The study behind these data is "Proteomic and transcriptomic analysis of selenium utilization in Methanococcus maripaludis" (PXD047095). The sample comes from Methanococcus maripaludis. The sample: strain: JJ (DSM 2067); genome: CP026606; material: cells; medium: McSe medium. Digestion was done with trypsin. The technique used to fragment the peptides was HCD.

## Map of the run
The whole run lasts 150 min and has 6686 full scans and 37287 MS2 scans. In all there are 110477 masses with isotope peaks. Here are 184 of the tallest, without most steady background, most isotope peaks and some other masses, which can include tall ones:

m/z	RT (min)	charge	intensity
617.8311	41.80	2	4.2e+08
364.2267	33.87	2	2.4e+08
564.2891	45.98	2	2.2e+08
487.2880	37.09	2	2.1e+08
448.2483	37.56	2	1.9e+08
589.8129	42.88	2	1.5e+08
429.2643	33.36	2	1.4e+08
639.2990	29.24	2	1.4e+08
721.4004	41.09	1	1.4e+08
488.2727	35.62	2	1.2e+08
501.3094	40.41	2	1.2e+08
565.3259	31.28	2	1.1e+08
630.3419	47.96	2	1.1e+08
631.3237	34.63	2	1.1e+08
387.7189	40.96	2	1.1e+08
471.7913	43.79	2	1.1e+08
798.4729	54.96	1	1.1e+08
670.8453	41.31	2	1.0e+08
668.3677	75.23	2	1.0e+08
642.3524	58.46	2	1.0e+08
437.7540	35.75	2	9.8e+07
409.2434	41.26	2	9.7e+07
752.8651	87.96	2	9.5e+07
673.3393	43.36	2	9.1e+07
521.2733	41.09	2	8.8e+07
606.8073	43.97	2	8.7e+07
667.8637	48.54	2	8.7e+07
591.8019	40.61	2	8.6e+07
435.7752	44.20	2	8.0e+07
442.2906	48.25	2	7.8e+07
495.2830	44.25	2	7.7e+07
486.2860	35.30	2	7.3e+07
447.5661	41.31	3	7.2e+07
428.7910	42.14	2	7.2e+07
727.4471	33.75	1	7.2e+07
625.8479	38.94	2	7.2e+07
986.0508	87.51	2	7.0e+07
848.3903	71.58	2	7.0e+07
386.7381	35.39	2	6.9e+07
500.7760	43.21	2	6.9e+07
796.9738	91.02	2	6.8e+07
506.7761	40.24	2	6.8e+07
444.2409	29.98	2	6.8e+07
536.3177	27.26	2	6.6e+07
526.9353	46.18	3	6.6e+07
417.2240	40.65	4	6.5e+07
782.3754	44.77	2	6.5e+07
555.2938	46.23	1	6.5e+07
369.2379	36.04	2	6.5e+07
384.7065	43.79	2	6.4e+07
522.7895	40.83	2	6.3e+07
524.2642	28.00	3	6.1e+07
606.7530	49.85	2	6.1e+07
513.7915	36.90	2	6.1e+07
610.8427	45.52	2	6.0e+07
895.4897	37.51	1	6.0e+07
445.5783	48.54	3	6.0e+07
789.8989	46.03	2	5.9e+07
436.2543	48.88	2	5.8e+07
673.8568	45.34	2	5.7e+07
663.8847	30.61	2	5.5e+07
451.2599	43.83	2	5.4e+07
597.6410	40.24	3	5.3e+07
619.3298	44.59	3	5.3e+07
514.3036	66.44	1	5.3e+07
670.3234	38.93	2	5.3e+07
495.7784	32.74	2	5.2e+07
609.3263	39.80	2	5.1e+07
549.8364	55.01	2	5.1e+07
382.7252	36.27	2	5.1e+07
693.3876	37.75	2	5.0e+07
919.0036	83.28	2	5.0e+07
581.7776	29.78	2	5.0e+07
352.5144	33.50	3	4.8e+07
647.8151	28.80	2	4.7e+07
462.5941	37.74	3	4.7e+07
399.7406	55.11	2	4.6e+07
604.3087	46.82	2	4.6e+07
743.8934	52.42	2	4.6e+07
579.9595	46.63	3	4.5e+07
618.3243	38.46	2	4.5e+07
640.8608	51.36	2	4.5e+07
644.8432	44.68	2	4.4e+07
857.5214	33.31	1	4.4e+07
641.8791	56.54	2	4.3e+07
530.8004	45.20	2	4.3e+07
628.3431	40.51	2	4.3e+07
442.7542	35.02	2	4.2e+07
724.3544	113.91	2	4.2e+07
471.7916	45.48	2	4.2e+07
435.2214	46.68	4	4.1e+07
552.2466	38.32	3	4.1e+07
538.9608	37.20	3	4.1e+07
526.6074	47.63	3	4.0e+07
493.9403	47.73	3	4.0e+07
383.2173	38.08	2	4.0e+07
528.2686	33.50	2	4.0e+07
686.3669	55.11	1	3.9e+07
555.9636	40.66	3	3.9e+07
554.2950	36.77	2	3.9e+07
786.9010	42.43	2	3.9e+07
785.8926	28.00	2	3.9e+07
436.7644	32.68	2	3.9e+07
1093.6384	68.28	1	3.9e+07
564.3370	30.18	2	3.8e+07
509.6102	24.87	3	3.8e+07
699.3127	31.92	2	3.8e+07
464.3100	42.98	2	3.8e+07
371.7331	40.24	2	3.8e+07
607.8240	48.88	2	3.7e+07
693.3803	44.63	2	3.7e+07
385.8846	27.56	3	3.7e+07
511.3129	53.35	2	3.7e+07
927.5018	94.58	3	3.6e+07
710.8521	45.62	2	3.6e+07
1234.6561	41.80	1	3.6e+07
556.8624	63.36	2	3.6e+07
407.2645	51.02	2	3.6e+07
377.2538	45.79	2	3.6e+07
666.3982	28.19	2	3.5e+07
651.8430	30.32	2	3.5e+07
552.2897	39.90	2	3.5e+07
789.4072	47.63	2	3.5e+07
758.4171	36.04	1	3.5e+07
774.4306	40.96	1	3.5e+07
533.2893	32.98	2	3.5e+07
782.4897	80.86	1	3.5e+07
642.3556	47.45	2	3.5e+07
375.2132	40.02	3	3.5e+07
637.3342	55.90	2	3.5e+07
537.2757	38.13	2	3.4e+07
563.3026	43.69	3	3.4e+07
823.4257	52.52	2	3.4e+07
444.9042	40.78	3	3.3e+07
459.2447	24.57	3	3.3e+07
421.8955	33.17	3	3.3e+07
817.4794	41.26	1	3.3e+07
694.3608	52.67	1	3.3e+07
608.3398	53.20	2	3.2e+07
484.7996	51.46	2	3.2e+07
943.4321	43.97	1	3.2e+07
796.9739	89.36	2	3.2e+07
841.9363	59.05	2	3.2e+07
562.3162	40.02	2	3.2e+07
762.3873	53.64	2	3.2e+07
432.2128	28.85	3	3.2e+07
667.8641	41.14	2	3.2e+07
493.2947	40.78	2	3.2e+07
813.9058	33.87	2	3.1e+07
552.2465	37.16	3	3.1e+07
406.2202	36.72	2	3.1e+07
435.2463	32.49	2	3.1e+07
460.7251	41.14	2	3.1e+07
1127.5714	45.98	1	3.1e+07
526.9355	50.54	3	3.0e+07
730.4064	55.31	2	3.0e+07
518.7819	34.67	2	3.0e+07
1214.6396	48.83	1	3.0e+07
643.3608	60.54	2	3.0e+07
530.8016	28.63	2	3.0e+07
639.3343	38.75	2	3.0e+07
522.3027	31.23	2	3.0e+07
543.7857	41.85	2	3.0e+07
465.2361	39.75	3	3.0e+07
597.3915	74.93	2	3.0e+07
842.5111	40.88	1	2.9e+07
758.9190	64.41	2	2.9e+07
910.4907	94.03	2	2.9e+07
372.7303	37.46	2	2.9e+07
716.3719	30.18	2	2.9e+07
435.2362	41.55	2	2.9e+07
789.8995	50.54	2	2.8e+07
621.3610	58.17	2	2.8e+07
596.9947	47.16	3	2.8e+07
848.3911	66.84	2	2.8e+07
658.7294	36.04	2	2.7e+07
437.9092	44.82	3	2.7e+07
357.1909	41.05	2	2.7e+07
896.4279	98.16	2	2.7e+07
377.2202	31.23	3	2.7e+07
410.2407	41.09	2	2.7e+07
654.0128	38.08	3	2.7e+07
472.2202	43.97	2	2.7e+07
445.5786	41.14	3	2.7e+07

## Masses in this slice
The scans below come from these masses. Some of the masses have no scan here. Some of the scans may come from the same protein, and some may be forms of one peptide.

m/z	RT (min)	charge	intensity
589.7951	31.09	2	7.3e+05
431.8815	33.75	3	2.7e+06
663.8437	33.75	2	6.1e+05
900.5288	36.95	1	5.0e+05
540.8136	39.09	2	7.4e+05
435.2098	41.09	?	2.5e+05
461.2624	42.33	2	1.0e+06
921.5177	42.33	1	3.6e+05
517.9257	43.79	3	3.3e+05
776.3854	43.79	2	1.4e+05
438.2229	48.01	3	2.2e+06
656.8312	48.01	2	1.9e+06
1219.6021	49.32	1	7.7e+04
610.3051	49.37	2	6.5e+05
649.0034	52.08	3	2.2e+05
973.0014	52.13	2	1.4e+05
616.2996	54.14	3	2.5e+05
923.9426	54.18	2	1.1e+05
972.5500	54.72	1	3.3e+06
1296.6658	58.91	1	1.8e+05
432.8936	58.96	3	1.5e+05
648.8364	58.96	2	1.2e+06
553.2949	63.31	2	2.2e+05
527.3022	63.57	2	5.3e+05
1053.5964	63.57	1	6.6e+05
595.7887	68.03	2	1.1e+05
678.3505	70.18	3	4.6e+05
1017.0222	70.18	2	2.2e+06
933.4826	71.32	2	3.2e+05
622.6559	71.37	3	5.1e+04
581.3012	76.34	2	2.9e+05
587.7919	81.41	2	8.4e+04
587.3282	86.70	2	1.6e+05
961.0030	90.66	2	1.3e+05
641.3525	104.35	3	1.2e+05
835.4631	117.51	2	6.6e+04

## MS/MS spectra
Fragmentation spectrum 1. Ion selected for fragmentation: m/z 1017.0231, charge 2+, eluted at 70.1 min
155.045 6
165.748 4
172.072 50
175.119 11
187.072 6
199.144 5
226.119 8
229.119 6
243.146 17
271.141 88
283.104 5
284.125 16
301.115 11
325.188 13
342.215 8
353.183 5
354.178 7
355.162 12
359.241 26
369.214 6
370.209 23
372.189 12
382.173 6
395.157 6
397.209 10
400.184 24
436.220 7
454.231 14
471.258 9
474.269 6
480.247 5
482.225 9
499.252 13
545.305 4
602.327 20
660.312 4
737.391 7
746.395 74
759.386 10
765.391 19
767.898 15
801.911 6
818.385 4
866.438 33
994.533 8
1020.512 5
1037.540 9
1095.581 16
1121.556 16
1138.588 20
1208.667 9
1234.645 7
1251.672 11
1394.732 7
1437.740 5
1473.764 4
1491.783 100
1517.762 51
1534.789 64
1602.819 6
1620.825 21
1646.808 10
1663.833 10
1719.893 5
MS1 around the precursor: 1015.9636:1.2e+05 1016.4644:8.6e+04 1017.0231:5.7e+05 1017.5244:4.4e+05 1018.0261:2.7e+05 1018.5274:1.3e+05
Proposed peptides:
#1 GNVVEPGEITK(carb)TYGADALR, 0.90
Matched peaks:
155.05 → b(2)-NH3
172.07 → b(2)
175.12 → y(1)
187.07 → int(GE)
199.14 → int(VV)
229.12 → int(VE)
243.15 → a(3)
271.14 → b(3)
284.13 → int(EPG)
342.22 → y(3)-NH3
353.18 → b(4)-NH3
359.24 → y(3)
370.21 → b(4)
397.21 → int(PGEI)
436.22 → int(K(carb)TY)
471.26 → a(5)
474.27 → y(4)
482.23 → b(5)-NH3
499.25 → b(5)
545.31 → y(5)
602.33 → y(6)
759.39 → y(14)-NH3^2+
765.39 → y(7)
767.90 → y(14)^2+
866.44 → y(8)
1020.51 → y(9)-NH3
1037.54 → y(9)
1121.56 → y(10)-NH3
1138.59 → y(10)
1234.65 → y(11)-NH3
1251.67 → y(11)
1437.74 → y(13)
1517.76 → y(14)-NH3
1534.79 → y(14)
1646.81 → y(15)-NH3
1663.83 → y(15)

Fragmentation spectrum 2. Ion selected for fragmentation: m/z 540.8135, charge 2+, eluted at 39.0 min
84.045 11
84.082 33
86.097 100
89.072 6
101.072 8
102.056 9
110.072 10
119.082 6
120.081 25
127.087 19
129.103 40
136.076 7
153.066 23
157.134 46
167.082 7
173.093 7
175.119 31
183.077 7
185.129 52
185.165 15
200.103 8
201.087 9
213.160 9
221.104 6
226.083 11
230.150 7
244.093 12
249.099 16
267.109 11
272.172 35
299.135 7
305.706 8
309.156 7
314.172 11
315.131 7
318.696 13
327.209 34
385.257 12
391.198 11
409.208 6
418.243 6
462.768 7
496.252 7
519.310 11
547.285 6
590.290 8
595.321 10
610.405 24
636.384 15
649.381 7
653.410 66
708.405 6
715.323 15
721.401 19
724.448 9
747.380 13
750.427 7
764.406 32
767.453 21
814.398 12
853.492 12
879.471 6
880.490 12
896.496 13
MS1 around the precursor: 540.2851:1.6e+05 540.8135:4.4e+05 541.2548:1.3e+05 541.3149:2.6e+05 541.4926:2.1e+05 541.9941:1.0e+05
Proposed peptides:
#1 LAENPK(carb)IPR, 0.90
Matched peaks:
84.05 → imm. E-H2O
86.10 → imm. L/I
102.06 → imm. E
157.13 → a(2)
173.09 → int(AE-CO)
175.12 → y(1)
183.08 → int(AE-H2O)
185.13 → b(2)
201.09 → int(AE)
226.08 → int(EN-H2O)
244.09 → int(EN)
272.17 → y(2)
314.17 → b(3)
315.13 → int(AEN)
318.70 → y(5)-NH3^2+
327.21 → y(5)^2+
385.26 → y(3)
636.38 → y(5)-NH3
653.41 → y(5)
750.43 → y(6)-NH3
767.45 → y(6)
879.47 → y(7)-NH3
896.50 → y(7)

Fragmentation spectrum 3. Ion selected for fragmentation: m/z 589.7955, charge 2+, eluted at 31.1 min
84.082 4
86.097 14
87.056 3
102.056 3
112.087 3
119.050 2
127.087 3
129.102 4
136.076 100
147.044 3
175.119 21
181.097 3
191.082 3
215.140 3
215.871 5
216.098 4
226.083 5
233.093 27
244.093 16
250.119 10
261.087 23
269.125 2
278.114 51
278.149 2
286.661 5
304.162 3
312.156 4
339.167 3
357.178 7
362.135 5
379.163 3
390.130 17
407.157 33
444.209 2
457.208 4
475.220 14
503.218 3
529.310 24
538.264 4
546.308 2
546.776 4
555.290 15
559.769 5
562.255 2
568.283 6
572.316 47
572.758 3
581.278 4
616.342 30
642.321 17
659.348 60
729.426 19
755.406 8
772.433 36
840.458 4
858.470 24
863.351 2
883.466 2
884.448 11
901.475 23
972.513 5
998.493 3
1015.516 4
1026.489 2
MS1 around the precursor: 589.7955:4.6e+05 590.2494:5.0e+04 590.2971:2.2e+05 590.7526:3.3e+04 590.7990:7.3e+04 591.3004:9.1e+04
Proposed peptides:
#1 YNELSPK(carb)ER, 0.90
Matched peaks:
86.10 → imm. L/I
87.06 → imm. N
102.06 → imm. E
112.09 → imm. R-NH3
136.08 → imm. Y
175.12 → y(1)
216.10 → int(NE-CO)
226.08 → int(NE-H2O)
244.09 → int(NE)
250.12 → a(2)
261.09 → b(2)-NH3
278.11 → b(2)
278.15 → y(4)-NH3^2+
286.66 → y(4)^2+
304.16 → y(2)
339.17 → int(NEL-H2O)
357.18 → int(NEL)
379.16 → a(3)
390.13 → b(3)-NH3
407.16 → b(3)
444.21 → int(NELS)
503.22 → b(4)-NH3
555.29 → y(4)-NH3
572.32 → y(4)
581.28 → precursor-NH3^2+
642.32 → y(5)-NH3
659.35 → y(5)
755.41 → y(6)-NH3
772.43 → y(6)
883.47 → y(7)-H2O
884.45 → y(7)-NH3
901.48 → y(7)
998.49 → y(8)-NH3
1015.52 → y(8)

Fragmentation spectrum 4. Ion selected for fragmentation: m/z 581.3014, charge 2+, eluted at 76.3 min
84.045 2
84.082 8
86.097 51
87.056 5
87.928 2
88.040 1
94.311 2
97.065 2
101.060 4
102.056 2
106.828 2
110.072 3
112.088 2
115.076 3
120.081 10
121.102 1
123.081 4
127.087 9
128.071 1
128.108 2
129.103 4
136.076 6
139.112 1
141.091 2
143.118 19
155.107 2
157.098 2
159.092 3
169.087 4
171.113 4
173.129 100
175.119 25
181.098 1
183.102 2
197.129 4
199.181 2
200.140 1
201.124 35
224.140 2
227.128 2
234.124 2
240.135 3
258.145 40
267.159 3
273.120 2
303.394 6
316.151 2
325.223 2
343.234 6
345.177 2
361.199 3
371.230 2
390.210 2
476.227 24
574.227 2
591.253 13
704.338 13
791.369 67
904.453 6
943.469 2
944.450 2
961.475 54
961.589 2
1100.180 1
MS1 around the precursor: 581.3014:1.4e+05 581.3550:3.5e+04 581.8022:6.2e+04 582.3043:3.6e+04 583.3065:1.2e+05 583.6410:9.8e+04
Proposed peptides:
#1 SLGISIDWDR, 0.99
Matched peaks:
86.10 → imm. L/I
88.04 → imm. D
112.09 → imm. R-NH3
143.12 → int(LG-CO)
159.09 → imm. W
171.11 → int(LG)
173.13 → a(2)
175.12 → y(1)
201.12 → b(2)
240.14 → b(3)-H2O
258.15 → b(3)
273.12 → y(2)-NH3
316.15 → int(SID)
343.23 → a(4)
371.23 → b(4)
476.23 → y(3)
574.23 → y(4)-NH3
591.25 → y(4)
704.34 → y(5)
791.37 → y(6)
904.45 → y(7)
943.47 → y(8)-H2O
944.45 → y(8)-NH3
961.48 → y(8)

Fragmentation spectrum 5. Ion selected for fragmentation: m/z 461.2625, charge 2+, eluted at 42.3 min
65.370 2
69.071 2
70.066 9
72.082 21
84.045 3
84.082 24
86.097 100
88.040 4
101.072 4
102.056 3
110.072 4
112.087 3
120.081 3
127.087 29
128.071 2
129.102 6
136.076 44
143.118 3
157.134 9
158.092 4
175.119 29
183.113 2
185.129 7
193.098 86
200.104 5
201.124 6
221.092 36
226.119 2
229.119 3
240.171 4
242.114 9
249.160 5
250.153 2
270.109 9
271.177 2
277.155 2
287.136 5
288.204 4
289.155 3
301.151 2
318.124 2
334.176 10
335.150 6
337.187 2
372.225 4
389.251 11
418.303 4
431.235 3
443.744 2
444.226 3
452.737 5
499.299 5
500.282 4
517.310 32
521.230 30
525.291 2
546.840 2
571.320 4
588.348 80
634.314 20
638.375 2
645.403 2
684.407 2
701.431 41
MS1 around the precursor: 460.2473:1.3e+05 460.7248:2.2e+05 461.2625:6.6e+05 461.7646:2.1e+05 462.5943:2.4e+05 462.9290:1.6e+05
Proposed peptides:
#1 GYLAQTLR, 0.99
Matched peaks:
84.05 → imm. Q-NH3
86.10 → imm. L/I
101.07 → imm. Q
112.09 → imm. R-NH3
136.08 → imm. Y
157.13 → int(LA-CO)
158.09 → y(1)-NH3
175.12 → y(1)
185.13 → int(LA)
193.10 → a(2)
200.10 → int(AQ)
221.09 → b(2)
249.16 → int(YL-CO)
250.15 → y(4)-H2O^2+
271.18 → y(2)-NH3
277.16 → int(YL)
288.20 → y(2)
301.15 → int(AQT)
334.18 → b(3)
372.23 → y(3)-NH3
389.25 → y(3)
499.30 → y(4)-H2O
500.28 → y(4)-NH3
517.31 → y(4)
571.32 → y(5)-NH3
588.35 → y(5)
634.31 → b(6)
684.41 → y(6)-NH3
701.43 → y(6)

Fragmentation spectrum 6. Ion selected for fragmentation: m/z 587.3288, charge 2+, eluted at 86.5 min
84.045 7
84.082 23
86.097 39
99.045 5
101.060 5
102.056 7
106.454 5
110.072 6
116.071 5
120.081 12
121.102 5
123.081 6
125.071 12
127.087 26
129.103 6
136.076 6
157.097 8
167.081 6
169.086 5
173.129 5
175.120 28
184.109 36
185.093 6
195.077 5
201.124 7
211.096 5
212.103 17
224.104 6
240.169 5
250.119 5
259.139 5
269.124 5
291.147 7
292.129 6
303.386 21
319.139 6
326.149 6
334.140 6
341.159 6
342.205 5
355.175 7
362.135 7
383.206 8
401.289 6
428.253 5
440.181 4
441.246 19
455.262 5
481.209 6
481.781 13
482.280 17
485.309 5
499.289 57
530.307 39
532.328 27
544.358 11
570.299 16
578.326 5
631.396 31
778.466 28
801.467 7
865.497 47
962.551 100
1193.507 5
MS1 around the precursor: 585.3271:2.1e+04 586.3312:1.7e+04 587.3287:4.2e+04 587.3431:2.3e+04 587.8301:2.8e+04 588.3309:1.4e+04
Proposed peptides:
#1 NPPSFVMLLR, 0.99
Matched peaks:
86.10 → imm. L/I
120.08 → imm. F
157.10 → int(PS-CO)
167.08 → int(PS-H2O)
175.12 → y(1)
184.11 → a(2)
185.09 → int(PS)
195.08 → b(2)-NH3
212.10 → b(2)
291.15 → b(3)-H2O
292.13 → b(3)-NH3
401.29 → y(3)
481.78 → y(8)^2+
530.31 → y(9)^2+
532.33 → y(4)
578.33 → precursor-H2O^2+
631.40 → y(5)
778.47 → y(6)
865.50 → y(7)
962.55 → y(8)

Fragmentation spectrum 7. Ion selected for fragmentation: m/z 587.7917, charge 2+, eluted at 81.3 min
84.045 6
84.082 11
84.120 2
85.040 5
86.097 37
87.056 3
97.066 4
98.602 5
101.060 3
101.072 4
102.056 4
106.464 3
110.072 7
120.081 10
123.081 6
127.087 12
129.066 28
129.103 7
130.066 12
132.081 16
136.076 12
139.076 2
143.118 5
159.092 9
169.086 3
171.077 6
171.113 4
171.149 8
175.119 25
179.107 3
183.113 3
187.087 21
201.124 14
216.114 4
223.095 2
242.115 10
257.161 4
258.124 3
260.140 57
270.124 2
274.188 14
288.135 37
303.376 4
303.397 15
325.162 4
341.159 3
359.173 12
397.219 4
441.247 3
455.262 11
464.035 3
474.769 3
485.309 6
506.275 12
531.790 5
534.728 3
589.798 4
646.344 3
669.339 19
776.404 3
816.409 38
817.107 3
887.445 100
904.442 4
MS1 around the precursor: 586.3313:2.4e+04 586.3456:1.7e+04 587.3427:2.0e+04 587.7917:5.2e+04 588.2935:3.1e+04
Proposed peptides:
#1 TWAFYTMVR, 0.99
Matched peaks:
120.08 → imm. F
136.08 → imm. Y
159.09 → imm. W
175.12 → y(1)
257.16 → y(2)-NH3
258.12 → int(WA)
260.14 → a(2)
270.12 → b(2)-H2O
274.19 → y(2)
288.14 → b(2)
341.16 → b(3)-H2O
359.17 → b(3)
506.28 → y(4)
669.34 → y(5)
816.41 → y(6)
887.45 → y(7)

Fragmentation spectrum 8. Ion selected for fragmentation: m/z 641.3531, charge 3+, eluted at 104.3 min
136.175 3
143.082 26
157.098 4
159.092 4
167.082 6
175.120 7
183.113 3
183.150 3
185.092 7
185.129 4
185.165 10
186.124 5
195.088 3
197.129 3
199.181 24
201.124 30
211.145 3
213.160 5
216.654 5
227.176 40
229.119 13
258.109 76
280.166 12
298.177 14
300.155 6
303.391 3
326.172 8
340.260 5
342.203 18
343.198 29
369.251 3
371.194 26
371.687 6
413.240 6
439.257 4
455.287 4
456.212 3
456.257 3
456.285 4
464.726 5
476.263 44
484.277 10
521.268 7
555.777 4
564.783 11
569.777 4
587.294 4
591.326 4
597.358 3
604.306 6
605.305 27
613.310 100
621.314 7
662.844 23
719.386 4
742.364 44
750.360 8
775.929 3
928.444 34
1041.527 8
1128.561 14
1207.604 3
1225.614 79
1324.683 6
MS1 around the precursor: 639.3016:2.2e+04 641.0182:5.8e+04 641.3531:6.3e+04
Proposed peptides:
#1 AADILLVPSLWHEPFGR picked at isotope +1, 0.99
Matched peaks:
143.08 → b(2)
157.10 → int(PS-CO)
159.09 → imm. W
167.08 → int(PS-H2O)
175.12 → y(1)
183.11 → int(SL-H2O)
185.09 → int(PS)
185.17 → int(LV-CO)
197.13 → int(VP)
199.18 → int(IL-CO)
201.12 → int(SL)
213.16 → int(LV)
227.18 → int(IL)
229.12 → int(DI)
258.11 → b(3)
280.17 → int(PSL-H2O)
298.18 → int(PSL)
300.16 → int(ADI)
340.26 → int(ILL)
342.20 → int(DIL)
343.20 → a(4)
371.19 → b(4)
371.69 → y(6)^2+
413.24 → int(ADIL)
455.29 → int(DILL)
456.21 → y(7)-NH3^2+
456.29 → a(5)
464.73 → y(7)^2+
476.26 → y(4)
484.28 → b(5)
521.27 → y(8)^2+
555.78 → y(9)-H2O^2+
564.78 → y(9)^2+
587.29 → y(5)-H2O
597.36 → b(6)
604.31 → y(10)-H2O^2+
605.31 → y(5)
613.31 → y(10)^2+
621.31 → int(PSLWH)
662.84 → y(11)^2+
719.39 → y(12)^2+
742.36 → y(6)
750.36 → int(PSLWHE)
775.93 → y(13)^2+
928.44 → y(7)
1041.53 → y(8)
1128.56 → y(9)
1207.60 → y(10)-H2O
1225.61 → y(10)
1324.68 → y(11)

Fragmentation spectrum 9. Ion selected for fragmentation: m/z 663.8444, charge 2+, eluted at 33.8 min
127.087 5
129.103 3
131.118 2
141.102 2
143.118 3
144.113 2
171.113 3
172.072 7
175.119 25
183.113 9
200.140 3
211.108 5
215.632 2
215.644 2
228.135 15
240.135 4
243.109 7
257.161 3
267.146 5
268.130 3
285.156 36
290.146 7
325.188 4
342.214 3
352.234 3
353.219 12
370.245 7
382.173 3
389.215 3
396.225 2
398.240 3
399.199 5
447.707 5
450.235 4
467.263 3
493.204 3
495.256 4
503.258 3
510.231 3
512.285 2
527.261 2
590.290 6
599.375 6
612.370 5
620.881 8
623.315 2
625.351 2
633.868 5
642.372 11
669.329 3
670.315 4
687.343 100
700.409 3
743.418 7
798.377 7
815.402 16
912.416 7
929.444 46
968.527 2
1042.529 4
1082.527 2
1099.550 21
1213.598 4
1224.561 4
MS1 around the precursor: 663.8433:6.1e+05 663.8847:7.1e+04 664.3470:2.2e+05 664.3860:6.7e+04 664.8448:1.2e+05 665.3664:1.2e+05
Proposed peptides:
#1 INGLNQPSNVDR, 0.99
Matched peaks:
143.12 → int(GL-CO)
171.11 → int(GL)
172.07 → int(NG)
175.12 → y(1)
200.14 → a(2)
211.11 → b(2)-NH3
228.14 → b(2)
243.11 → int(NQ)
257.16 → a(3)
267.15 → b(3)-H2O
268.13 → b(3)-NH3
285.16 → b(3)
290.15 → y(2)
370.25 → a(4)
389.22 → y(3)
398.24 → b(4)
399.20 → y(7)-H2O^2+
495.26 → b(5)-NH3
503.26 → y(4)
512.29 → b(5)
590.29 → y(5)
623.32 → b(6)-NH3
669.33 → y(6)-H2O
670.32 → y(6)-NH3
687.34 → y(6)
798.38 → y(7)-NH3
815.40 → y(7)
912.42 → y(8)-NH3
929.44 → y(8)
1042.53 → y(9)
1082.53 → y(10)-NH3
1099.55 → y(10)
1213.60 → y(11)

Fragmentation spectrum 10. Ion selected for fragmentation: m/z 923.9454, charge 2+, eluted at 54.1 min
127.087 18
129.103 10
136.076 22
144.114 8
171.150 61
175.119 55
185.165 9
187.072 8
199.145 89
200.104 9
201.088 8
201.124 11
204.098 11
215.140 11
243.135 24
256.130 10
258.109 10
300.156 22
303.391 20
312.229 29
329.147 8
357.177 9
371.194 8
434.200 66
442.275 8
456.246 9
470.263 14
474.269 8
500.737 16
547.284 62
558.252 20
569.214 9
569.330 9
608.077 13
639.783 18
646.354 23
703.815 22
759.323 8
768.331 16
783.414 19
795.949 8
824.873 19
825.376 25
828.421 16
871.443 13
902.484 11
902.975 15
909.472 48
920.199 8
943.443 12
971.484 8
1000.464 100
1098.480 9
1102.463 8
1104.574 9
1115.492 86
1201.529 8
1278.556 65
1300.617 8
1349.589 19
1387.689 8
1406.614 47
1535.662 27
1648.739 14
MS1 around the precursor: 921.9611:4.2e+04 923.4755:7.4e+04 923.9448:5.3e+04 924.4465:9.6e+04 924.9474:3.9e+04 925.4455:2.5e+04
Proposed peptides:
#1 VVLEGAYN(deam)GC(cam)HVIGSDR, 0.99
Matched peaks:
136.08 → imm. Y
171.15 → a(2)
175.12 → y(1)
187.07 → int(EG)
199.15 → b(2)
215.14 → int(LE-CO)
243.14 → int(LE)
258.11 → int(EGA)
300.16 → int(LEG)
312.23 → b(3)
371.19 → int(LEGA)
434.20 → y(4)
500.74 → y(9)^2+
547.28 → y(5)
558.25 → y(10)^2+
569.33 → b(6)
639.78 → y(11)^2+
646.35 → y(6)
703.82 → y(13)^2+
759.32 → y(14)-H2O^2+
768.33 → y(14)^2+
783.41 → y(7)
824.87 → y(15)^2+
825.38 → y(15)^2+ M+1
943.44 → y(8)
1000.46 → y(9)
1115.49 → y(10)
1201.53 → b(11)
1278.56 → y(11)
1349.59 → y(12)
1406.61 → y(13)
1535.66 → y(14)
1648.74 → y(15)

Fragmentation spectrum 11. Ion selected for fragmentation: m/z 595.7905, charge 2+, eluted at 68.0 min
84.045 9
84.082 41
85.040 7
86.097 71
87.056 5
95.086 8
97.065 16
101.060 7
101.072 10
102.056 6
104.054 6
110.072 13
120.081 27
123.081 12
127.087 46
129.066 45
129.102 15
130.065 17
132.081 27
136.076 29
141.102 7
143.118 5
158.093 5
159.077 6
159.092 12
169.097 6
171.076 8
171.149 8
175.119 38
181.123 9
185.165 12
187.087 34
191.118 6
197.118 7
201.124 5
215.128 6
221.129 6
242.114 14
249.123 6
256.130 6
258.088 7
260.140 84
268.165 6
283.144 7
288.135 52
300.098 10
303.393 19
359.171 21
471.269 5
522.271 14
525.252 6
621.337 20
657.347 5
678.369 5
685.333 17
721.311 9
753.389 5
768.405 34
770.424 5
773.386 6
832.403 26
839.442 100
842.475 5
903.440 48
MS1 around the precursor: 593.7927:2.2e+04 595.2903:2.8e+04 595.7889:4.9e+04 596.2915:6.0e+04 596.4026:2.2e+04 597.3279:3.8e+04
Compared with scan 7, this peptide measures about 16.00 Da heavier. Shared peaks include scan 7's b(2), b(3) and y(1). Shifted by that mass: scan 7's y(4) to 522.27, y(5) to 685.33, y(6) to 832.40, y(7) to 903.44.
Proposed peptides:
#1 TWAFYTM(ox)VR, 0.99
Matched peaks:
104.05 → imm. M
120.08 → imm. F
136.08 → imm. Y
158.09 → y(1)-NH3
159.09 → imm. W
175.12 → y(1)
260.14 → a(2)
288.14 → b(2)
359.17 → b(3)
522.27 → y(4)
621.34 → y(5)-CH4SO
685.33 → y(5)
768.41 → y(6)-CH4SO
832.40 → y(6)
839.44 → y(7)-CH4SO
903.44 → y(7)

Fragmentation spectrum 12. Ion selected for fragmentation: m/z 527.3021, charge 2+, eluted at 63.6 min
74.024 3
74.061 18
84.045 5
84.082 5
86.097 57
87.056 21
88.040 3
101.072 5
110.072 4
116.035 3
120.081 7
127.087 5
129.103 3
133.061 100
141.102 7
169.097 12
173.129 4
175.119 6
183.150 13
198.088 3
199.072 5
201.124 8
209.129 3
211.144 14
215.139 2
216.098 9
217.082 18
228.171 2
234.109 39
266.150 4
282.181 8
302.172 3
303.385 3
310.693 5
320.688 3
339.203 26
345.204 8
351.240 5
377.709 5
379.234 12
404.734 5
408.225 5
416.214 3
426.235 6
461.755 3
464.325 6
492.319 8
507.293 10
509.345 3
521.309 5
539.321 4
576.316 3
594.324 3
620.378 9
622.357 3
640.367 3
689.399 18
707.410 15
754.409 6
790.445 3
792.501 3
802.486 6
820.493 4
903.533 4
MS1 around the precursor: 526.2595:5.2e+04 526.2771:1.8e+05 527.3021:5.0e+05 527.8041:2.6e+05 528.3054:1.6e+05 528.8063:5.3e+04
Proposed peptides:
#1 IPAPIQSLTN, 0.99
Matched peaks:
74.06 → imm. T
84.05 → imm. Q-NH3
86.10 → imm. L/I
87.06 → imm. N
101.07 → imm. Q
116.04 → y(1)-NH3
133.06 → y(1)
141.10 → int(PA-CO)
169.10 → int(PA)
173.13 → int(SL-CO)
183.15 → a(2)
201.12 → int(SL)
211.14 → b(2)
215.14 → int(LT)
216.10 → y(2)-H2O
217.08 → y(2)-NH3
234.11 → y(2)
266.15 → int(PAP)
282.18 → b(3)
302.17 → int(SLT)
339.20 → int(PIQ)
351.24 → a(4)
379.23 → b(4)
416.21 → y(4)-H2O
426.24 → int(PIQS)
464.33 → a(5)
492.32 → b(5)
507.29 → int(PAPIQ)
539.32 → int(PIQSL)
594.32 → int(PAPIQS)
620.38 → b(6)
640.37 → int(PIQSLT)
689.40 → b(7)-H2O
707.41 → b(7)
754.41 → y(7)-H2O
792.50 → a(8)
802.49 → b(8)-H2O
820.49 → b(8)
903.53 → b(9)-H2O

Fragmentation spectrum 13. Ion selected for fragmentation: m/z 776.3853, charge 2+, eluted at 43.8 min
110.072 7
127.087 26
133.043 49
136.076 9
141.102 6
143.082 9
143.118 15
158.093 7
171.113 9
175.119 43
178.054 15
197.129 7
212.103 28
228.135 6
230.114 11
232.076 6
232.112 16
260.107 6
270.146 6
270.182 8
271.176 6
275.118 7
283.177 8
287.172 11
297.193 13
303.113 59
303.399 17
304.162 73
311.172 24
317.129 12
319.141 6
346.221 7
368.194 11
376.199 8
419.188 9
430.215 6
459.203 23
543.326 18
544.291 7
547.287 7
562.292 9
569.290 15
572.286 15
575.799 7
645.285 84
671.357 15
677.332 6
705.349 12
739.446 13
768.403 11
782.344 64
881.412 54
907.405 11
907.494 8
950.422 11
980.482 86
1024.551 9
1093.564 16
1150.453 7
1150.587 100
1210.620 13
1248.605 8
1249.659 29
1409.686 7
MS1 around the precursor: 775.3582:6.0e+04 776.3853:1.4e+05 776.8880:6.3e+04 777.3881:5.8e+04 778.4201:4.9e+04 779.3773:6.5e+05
Proposed peptides:
#1 AAC(cam)VGIVVHPEDER, 0.99
Matched peaks:
110.07 → imm. H
133.04 → imm. C(cam)
143.08 → b(2)
143.12 → int(GI-CO)
158.09 → y(1)-NH3
171.11 → int(GI)
175.12 → y(1)
232.08 → int(AC(cam))
232.11 → int(C(cam)V-CO)
260.11 → int(C(cam)V)
270.18 → int(VGI)
275.12 → a(3)
303.11 → b(3)
304.16 → y(2)
317.13 → int(C(cam)VG)
419.19 → y(3)
430.22 → int(C(cam)VGI)
459.20 → b(5)
544.29 → a(6)
547.29 → y(9)^2+
572.29 → b(6)
575.80 → y(10)^2+
645.29 → y(5)
671.36 → b(7)
705.35 → y(12)^2+
782.34 → y(6)
881.41 → y(7)
980.48 → y(8)
1093.56 → y(9)
1150.59 → y(10)
1248.61 → b(12)
1249.66 → y(11)
1409.69 → y(12)

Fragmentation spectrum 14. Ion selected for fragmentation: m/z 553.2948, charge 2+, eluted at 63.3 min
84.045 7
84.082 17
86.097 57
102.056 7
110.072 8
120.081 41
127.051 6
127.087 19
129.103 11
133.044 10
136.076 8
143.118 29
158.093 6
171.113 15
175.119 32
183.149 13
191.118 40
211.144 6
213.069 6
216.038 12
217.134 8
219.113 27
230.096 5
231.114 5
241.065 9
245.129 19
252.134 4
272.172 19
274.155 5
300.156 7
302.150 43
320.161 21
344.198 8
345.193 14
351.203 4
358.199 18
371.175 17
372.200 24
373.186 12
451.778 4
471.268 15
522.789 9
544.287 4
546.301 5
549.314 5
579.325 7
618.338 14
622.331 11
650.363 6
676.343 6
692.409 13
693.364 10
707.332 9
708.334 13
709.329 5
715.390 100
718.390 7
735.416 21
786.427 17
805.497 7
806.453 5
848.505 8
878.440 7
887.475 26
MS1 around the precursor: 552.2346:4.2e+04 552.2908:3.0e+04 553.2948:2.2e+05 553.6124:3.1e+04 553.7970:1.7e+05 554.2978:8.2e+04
Proposed peptides:
#1 C(cam)PILEK(carb)FR, 0.50
Matched peaks:
84.05 → imm. E-H2O
86.10 → imm. L/I
102.06 → imm. E
120.08 → imm. F
133.04 → a(1)
158.09 → y(1)-NH3
175.12 → y(1)
230.10 → a(2)
371.18 → b(3)
544.29 → precursor-H2O^2+
622.33 → y(4)
718.39 → y(5)-NH3
735.42 → y(5)
848.51 → y(6)

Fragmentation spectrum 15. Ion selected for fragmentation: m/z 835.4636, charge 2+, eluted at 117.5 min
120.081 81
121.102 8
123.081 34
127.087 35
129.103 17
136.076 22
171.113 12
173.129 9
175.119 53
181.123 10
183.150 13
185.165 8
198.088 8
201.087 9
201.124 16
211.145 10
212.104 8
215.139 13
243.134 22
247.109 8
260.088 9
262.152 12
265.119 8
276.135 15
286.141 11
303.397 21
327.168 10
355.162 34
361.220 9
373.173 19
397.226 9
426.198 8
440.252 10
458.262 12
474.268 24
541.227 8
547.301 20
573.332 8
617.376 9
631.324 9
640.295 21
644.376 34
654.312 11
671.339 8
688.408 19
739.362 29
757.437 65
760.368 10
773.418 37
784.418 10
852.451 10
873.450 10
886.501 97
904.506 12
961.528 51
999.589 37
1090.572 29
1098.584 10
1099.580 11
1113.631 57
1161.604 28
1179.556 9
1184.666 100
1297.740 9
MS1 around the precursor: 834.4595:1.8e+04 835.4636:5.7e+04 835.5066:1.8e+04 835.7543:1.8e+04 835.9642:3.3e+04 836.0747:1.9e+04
Proposed peptides:
#1 IGDSIANILEAVGLER, 0.99
Matched peaks:
171.11 → b(2)
173.13 → int(SI-CO)
175.12 → y(1)
201.09 → int(EA)
201.12 → int(SI)
215.14 → int(LE-CO)
243.13 → int(LE)
260.09 → int(GDS)
286.14 → b(3)
355.16 → b(4)-H2O
373.17 → b(4)
474.27 → y(4)
573.33 → y(5)
644.38 → y(6)
654.31 → b(7)-NH3
671.34 → b(7)
773.42 → y(7)
784.42 → b(8)
886.50 → y(8)
999.59 → y(9)
1113.63 → y(10)
1184.67 → y(11)
1297.74 → y(12)

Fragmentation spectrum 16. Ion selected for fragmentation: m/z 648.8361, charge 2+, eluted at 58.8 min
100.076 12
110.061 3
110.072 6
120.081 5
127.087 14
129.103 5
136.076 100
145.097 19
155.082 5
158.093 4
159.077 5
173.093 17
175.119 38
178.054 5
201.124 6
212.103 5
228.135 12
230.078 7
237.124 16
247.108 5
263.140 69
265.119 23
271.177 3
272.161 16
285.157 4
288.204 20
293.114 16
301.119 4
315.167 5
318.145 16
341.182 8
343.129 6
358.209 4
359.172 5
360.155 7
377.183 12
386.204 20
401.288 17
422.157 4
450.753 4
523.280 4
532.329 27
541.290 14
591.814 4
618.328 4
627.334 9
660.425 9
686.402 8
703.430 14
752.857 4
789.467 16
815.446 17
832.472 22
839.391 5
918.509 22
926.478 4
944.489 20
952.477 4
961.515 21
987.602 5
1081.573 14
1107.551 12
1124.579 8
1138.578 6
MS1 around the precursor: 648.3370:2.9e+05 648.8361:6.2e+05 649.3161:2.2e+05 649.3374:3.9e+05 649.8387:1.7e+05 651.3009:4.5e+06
Proposed peptides:
#1 ATYEEK(carb)MLIR, 0.90
Matched peaks:
136.08 → imm. Y
145.10 → a(2)
155.08 → b(2)-H2O
158.09 → y(1)-NH3
173.09 → b(2)
175.12 → y(1)
237.12 → int(TY-CO)
247.11 → int(TY-H2O)
265.12 → int(TY)
271.18 → y(2)-NH3
288.20 → y(2)
293.11 → int(YE)
318.15 → b(3)-H2O
401.29 → y(3)
422.16 → int(YEE)
532.33 → y(4)
686.40 → y(5)-NH3
703.43 → y(5)
815.45 → y(6)-NH3
832.47 → y(6)
944.49 → y(7)-NH3
961.52 → y(7)
1107.55 → y(8)-NH3
1124.58 → y(8)

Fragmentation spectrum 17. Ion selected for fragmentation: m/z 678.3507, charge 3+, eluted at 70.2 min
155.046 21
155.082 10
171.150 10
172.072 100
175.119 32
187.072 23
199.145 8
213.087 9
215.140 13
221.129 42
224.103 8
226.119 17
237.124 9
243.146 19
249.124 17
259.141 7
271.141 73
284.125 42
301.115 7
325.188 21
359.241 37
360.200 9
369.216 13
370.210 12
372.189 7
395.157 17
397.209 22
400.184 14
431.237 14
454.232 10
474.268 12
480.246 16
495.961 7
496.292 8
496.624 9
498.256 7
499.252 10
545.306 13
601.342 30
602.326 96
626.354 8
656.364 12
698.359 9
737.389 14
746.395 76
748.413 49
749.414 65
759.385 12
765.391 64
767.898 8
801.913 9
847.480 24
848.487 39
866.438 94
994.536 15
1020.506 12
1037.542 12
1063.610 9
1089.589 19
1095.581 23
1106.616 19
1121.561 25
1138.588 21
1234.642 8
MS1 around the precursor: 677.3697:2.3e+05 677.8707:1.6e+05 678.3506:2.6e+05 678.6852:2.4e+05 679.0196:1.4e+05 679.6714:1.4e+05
The same neutral mass as scan 1, in a different charge state and at about the same time. The peaks in common include scan 1's y(4), y(5), y(6), y(7), y(8), y(9), y(10) and y(14)^2+.
Proposed peptides:
#1 GNVVEPGEITK(carb)TYGADALR, 0.85
Matched peaks:
155.05 → b(2)-NH3
155.08 → int(PG)
171.15 → int(VV-CO)
172.07 → b(2)
175.12 → y(1)
187.07 → int(GE)
199.15 → int(VV)
215.14 → int(IT)
243.15 → a(3)
271.14 → b(3)
284.13 → int(EPG)
359.24 → y(3)
370.21 → b(4)
397.21 → int(PGEI)
474.27 → y(4)
498.26 → int(PGEIT)
499.25 → b(5)
545.31 → y(5)
602.33 → y(6)
759.39 → y(14)-NH3^2+
765.39 → y(7)
767.90 → y(14)^2+
866.44 → y(8)
1020.51 → y(9)-NH3
1037.54 → y(9)
1121.56 → y(10)-NH3
1138.59 → y(10)
1234.64 → y(11)-NH3

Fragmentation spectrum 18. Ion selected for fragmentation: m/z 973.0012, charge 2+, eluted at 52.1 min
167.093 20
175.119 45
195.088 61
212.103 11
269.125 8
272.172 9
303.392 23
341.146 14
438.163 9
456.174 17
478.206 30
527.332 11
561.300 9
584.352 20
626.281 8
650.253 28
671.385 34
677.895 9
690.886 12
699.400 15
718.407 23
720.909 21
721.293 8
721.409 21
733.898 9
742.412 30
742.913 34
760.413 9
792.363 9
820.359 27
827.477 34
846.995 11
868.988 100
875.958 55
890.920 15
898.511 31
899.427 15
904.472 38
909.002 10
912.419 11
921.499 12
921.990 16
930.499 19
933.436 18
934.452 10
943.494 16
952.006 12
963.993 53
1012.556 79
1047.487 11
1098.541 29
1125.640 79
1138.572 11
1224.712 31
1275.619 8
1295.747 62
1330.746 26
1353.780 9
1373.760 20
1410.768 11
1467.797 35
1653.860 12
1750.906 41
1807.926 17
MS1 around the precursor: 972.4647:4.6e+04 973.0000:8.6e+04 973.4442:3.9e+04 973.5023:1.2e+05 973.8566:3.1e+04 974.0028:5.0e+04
Proposed peptides:
#1 HGPGEGDAVINAGVSGPGVVR, 0.99
Matched peaks:
167.09 → a(2)
175.12 → y(1)
195.09 → b(2)
212.10 → int(GPG)
341.15 → int(GPGE)
456.17 → int(PGEGD)
478.21 → b(5)
527.33 → y(5)
584.35 → y(6)
650.25 → b(7)
671.39 → y(7)
721.29 → b(8)
792.36 → a(9)
820.36 → b(9)
827.48 → y(9)
875.96 → y(19)^2+
898.51 → y(10)
904.47 → y(20)^2+
933.44 → b(10)
963.99 → precursor-H2O^2+
1012.56 → y(11)
1047.49 → b(11)
1125.64 → y(12)
1224.71 → y(13)
1295.75 → y(14)
1410.77 → y(15)
1467.80 → y(16)
1653.86 → y(18)
1750.91 → y(19)
1807.93 → y(20)

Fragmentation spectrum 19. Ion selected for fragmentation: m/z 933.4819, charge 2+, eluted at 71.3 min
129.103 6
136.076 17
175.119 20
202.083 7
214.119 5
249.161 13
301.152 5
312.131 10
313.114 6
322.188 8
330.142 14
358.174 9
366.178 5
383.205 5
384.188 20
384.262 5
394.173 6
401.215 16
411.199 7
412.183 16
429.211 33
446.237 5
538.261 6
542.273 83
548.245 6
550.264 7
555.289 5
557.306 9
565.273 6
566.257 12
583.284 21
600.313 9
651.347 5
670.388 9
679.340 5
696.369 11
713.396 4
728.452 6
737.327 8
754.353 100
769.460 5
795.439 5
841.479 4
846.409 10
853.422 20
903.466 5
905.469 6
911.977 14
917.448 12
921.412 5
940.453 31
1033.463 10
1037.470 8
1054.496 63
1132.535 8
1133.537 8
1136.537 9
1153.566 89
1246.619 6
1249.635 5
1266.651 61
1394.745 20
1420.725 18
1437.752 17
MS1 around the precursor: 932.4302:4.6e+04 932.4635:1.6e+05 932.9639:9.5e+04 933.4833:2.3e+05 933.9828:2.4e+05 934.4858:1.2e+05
Proposed peptides:
#1 AGSNVK(carb)IVNSVPDGYFR, 0.90
Matched peaks:
136.08 → imm. Y
175.12 → y(1)
202.08 → int(SN)
214.12 → int(NV)
301.15 → int(SNV)
312.13 → b(4)-H2O
313.11 → b(4)-NH3
322.19 → y(2)
330.14 → b(4)
358.17 → int(GSNV)
384.26 → int(VK(carb)I)
401.22 → a(5)
411.20 → b(5)-H2O
412.18 → b(5)-NH3
429.21 → b(5)
542.27 → y(4)
583.28 → b(6)-NH3
600.31 → b(6)
696.37 → b(7)-NH3
713.40 → b(7)
737.33 → y(6)-NH3
754.35 → y(6)
795.44 → b(8)-NH3
853.42 → y(7)
940.45 → y(8)
1037.47 → y(9)-NH3
1054.50 → y(9)
1136.54 → y(10)-NH3
1153.57 → y(10)
1249.64 → y(11)-NH3
1266.65 → y(11)
1420.73 → y(12)-NH3
1437.75 → y(12)

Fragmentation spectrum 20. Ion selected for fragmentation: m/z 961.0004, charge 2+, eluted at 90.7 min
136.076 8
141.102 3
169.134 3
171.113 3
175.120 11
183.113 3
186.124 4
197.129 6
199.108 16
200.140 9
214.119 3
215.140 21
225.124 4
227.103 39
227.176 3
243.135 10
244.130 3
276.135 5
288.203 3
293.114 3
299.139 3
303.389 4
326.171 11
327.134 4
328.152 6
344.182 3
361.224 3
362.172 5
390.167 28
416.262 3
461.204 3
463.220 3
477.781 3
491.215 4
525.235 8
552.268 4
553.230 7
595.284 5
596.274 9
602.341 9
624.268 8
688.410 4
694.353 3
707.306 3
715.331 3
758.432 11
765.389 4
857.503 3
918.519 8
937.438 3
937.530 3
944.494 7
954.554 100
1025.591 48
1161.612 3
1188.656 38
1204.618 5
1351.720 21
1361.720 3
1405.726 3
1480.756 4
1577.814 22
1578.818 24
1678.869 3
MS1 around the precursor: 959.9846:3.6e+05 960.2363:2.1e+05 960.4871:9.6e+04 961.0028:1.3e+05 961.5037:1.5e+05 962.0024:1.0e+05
Proposed peptides:
#1 EITPEYYAPVGVWQIR, 0.99
Matched peaks:
136.08 → imm. Y
169.13 → int(PV-CO)
171.11 → int(TP-CO)
175.12 → y(1)
197.13 → int(PV)
199.11 → int(TP)
215.14 → a(2)
225.12 → b(2)-H2O
227.10 → int(PE)
243.14 → b(2)
288.20 → y(2)
293.11 → int(EY)
299.14 → int(YY-CO)
326.17 → b(3)-H2O
327.13 → int(YY)
328.15 → int(TPE)
344.18 → b(3)
390.17 → int(PEY)
416.26 → y(3)
477.78 → y(8)^2+
491.22 → int(TPEY)
552.27 → b(5)-H2O
553.23 → int(PEYY)
602.34 → y(4)
624.27 → int(PEYYA)
715.33 → b(6)-H2O
758.43 → y(6)
857.50 → y(7)
937.53 → y(8)-NH3
954.55 → y(8)
1025.59 → y(9)
1188.66 → y(10)
1351.72 → y(11)
1480.76 → y(12)
1577.81 → y(13)
1578.82 → y(13) M+1
1678.87 → y(14)

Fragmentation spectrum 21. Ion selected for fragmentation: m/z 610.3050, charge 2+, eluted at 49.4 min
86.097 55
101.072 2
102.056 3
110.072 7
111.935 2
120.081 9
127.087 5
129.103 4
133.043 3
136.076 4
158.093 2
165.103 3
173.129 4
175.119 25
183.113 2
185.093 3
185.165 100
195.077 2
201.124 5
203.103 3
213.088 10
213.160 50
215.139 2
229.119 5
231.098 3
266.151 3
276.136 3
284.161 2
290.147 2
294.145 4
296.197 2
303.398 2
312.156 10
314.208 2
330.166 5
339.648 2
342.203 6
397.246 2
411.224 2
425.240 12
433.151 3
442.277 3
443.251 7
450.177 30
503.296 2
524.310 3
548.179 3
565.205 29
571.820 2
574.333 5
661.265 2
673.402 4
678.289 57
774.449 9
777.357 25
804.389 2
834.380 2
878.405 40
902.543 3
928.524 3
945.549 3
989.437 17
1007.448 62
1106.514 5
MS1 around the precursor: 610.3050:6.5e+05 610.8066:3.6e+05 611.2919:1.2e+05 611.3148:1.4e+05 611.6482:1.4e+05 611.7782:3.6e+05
Proposed peptides:
#1 LVETVLDC(cam)DR, 0.99
Matched peaks:
86.10 → imm. L/I
102.06 → imm. E
133.04 → imm. C(cam)
158.09 → y(1)-NH3
173.13 → int(TV-CO)
175.12 → y(1)
183.11 → int(TV-H2O)
185.17 → a(2)
201.12 → int(TV)
203.10 → int(ET-CO)
213.09 → int(ET-H2O)
213.16 → b(2)
229.12 → int(VE)
231.10 → int(ET)
290.15 → y(2)
312.16 → int(VET-H2O)
314.21 → a(3)
330.17 → int(VET)
339.65 → y(5)^2+
342.20 → b(3)
425.24 → b(4)-H2O
433.15 → y(3)-NH3
443.25 → b(4)
450.18 → y(3)
524.31 → b(5)-H2O
548.18 → y(4)-NH3
565.21 → y(4)
661.27 → y(5)-NH3
678.29 → y(5)
777.36 → y(6)
878.41 → y(7)
989.44 → y(8)-H2O
1007.45 → y(8)
1106.51 → y(9)

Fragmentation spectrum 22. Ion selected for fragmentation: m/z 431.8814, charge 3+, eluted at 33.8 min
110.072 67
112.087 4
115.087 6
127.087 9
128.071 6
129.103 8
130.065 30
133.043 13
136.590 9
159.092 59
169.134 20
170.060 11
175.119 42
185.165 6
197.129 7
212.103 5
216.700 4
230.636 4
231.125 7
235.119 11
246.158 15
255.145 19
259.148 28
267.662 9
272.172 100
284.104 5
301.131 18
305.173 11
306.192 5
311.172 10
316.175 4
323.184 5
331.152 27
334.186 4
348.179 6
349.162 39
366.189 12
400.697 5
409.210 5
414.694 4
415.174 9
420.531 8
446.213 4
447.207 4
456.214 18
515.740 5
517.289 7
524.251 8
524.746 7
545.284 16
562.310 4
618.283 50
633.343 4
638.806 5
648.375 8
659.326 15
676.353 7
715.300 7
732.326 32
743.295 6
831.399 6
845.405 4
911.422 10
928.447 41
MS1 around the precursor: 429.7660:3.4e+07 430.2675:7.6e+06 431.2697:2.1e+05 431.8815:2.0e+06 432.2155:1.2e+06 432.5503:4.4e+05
Proposed peptides:
#1 GK(carb)HPVNWC(cam)PR, 0.60
#2 (carb)-GKHPVNWC(cam)PR, 0.30
The site of the modification is ambiguous.
Matched peaks, taking the likeliest candidate:
110.07 → imm. H
112.09 → imm. R-NH3
133.04 → imm. C(cam)
136.59 → y(2)^2+
159.09 → imm. W
169.13 → int(PV-CO)
175.12 → y(1)
197.13 → int(PV)
212.10 → b(2)-NH3
235.12 → int(HP)
255.15 → y(2)-NH3
272.17 → y(2)
301.13 → y(4)-NH3^2+
311.17 → int(PVN)
334.19 → int(HPV)
348.18 → b(3)-H2O
349.16 → b(3)-NH3
366.19 → b(3)
415.17 → y(3)-NH3
446.21 → b(4)-NH3
456.21 → y(7)-NH3^2+
524.75 → y(8)-NH3^2+
545.28 → b(5)-NH3
562.31 → b(5)
618.28 → y(4)
659.33 → b(6)-NH3
676.35 → b(6)
715.30 → y(5)-NH3
732.33 → y(5)
831.40 → y(6)
845.41 → b(7)-NH3
911.42 → y(7)-NH3
928.45 → y(7)

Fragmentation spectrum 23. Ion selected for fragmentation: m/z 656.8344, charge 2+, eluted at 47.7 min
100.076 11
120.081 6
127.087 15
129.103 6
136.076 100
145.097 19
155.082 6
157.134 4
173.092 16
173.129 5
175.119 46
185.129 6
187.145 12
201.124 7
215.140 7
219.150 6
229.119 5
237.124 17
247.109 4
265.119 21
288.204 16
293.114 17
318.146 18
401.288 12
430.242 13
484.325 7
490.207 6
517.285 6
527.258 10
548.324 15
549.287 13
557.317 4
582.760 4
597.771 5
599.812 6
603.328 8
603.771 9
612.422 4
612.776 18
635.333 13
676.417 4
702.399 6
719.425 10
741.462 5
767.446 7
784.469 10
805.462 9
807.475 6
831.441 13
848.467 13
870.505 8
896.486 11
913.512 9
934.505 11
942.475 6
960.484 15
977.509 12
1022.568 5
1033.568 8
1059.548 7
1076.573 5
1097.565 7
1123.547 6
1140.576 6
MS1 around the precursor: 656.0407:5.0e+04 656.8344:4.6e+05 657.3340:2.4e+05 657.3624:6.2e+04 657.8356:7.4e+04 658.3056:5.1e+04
Relative to scan 16, this peptide measures about 16.00 Da heavier. Shared peaks include that scan's b(2), y(1), y(2) and y(3). Shifted by that mass: that scan's y(4) to 548.32, y(5) to 719.43, y(6) to 848.47, y(7) to 977.51, y(8) to 1140.58.
Proposed peptides:
#1 ATYEEK(carb)M(ox)LIR, 0.90
Matched peaks:
136.08 → imm. Y
145.10 → a(2)
155.08 → b(2)-H2O
173.09 → b(2)
175.12 → y(1)
237.12 → int(TY-CO)
247.11 → int(TY-H2O)
265.12 → int(TY)
288.20 → y(2)
293.11 → int(YE)
318.15 → b(3)-H2O
401.29 → y(3)
484.33 → y(4)-CH4SO
548.32 → y(4)
702.40 → y(5)-NH3
719.43 → y(5)
784.47 → y(6)-CH4SO
831.44 → y(6)-NH3
848.47 → y(6)
913.51 → y(7)-CH4SO
960.48 → y(7)-NH3
977.51 → y(7)
1076.57 → y(8)-CH4SO
1123.55 → y(8)-NH3
1140.58 → y(8)

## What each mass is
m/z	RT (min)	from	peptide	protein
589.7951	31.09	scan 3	YNELSPK(carb)ER	HD domain-containing protein (A0A7J9S6A1)
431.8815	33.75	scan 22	GK(carb)HPVNWC(cam)PR (site uncertain)	valS
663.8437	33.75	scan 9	INGLNQPSNVDR	Phytoene dehydrogenase-like protein (A0A8T4CMA2)
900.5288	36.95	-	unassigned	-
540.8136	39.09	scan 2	LAENPK(carb)IPR	DNA repair protein (A0A8T4CKX4)
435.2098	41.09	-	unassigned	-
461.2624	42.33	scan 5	GYLAQTLR	Phytoene dehydrogenase-like protein (A0A8T4CMA2)
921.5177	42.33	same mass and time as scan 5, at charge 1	GYLAQTLR	Phytoene dehydrogenase-like protein (A0A8T4CMA2)
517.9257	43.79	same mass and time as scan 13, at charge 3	AAC(cam)VGIVVHPEDER	valS
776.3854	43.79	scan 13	AAC(cam)VGIVVHPEDER	valS
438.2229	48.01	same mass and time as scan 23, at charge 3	ATYEEK(carb)M(ox)LIR	MMP1427
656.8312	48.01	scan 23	ATYEEK(carb)M(ox)LIR	MMP1427
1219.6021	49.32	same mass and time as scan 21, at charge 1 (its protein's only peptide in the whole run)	LVETVLDC(cam)DR	spcS (rests on one peptide)
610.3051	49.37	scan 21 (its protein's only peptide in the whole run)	LVETVLDC(cam)DR	spcS (rests on one peptide)
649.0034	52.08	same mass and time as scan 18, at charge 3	HGPGEGDAVINAGVSGPGVVR	MMP1427 (or a close relative)
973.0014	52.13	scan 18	HGPGEGDAVINAGVSGPGVVR	MMP1427 (or a close relative)
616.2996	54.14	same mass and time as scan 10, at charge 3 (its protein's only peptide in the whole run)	VVLEGAYN(deam)GC(cam)HVIGSDR	mshA (rests on one peptide)
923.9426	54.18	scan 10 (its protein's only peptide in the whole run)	VVLEGAYN(deam)GC(cam)HVIGSDR	mshA (rests on one peptide)
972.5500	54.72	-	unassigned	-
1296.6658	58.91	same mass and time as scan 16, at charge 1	ATYEEK(carb)MLIR	MMP1427
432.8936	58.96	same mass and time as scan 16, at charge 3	ATYEEK(carb)MLIR	MMP1427
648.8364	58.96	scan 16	ATYEEK(carb)MLIR	MMP1427
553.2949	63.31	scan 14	C(cam)PILEK(carb)FR (uncertain)	DNA repair protein (A0A8T4CKX4), if the peptide is right
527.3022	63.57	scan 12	IPAPIQSLTN	MMP1427 (or a close relative)
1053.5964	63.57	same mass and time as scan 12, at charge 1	IPAPIQSLTN	MMP1427 (or a close relative)
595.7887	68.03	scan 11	TWAFYTM(ox)VR	valS
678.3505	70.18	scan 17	GNVVEPGEITK(carb)TYGADALR	valS
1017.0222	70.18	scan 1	GNVVEPGEITK(carb)TYGADALR	valS
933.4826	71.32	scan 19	AGSNVK(carb)IVNSVPDGYFR	Phytoene dehydrogenase-like protein (A0A8T4CMA2)
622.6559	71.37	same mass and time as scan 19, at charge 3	AGSNVK(carb)IVNSVPDGYFR	Phytoene dehydrogenase-like protein (A0A8T4CMA2)
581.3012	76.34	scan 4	SLGISIDWDR	valS
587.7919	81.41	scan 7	TWAFYTMVR	valS
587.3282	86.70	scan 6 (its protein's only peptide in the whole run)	NPPSFVMLLR	rqcH (rests on one peptide)
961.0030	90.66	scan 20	EITPEYYAPVGVWQIR	DNA repair protein (A0A8T4CKX4)
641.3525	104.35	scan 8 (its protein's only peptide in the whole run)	AADILLVPSLWHEPFGR picked at isotope +1	mshA (rests on one peptide)
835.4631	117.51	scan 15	IGDSIANILEAVGLER	MMP1427 (or a close relative)

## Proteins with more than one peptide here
- Scans 1, 4, 7, 11, 13, 17 and 22: 5 peptides of Valine--tRNA ligase (valS, Q6LZP0). These scans cover residues 128-137, 166-175, 220-233, 494-502 and 534-552 of its 886 residues.
- Scans 2 and 20: 2 peptides of DNA repair protein (HNP85_000706, A0A8T4CKX4). These scans cover residues 165-173 and 336-351 of its 406 residues. Scan 14 may belong here too.
- Scans 5, 9 and 19: 3 peptides of Phytoene dehydrogenase-like protein (HNP85_001363, A0A8T4CMA2). These scans cover residues 62-69, 71-87 and 279-290 of its 396 residues.
- Scans 8 and 10: 2 peptides of D-inositol 3-phosphate glycosyltransferase (mshA, A0A2L1CCR4). These scans cover residues 335-368 of its 422 residues.
- Scans 12, 15, 16, 18 and 23: 4 peptides of UPF0210 protein MMP1427 (MMP1427, Q6LXC5). These scans cover residues 131-140, 211-231, 288-303 and 449-458 of its 458 residues. 3 of the peptides could also come from a close relative.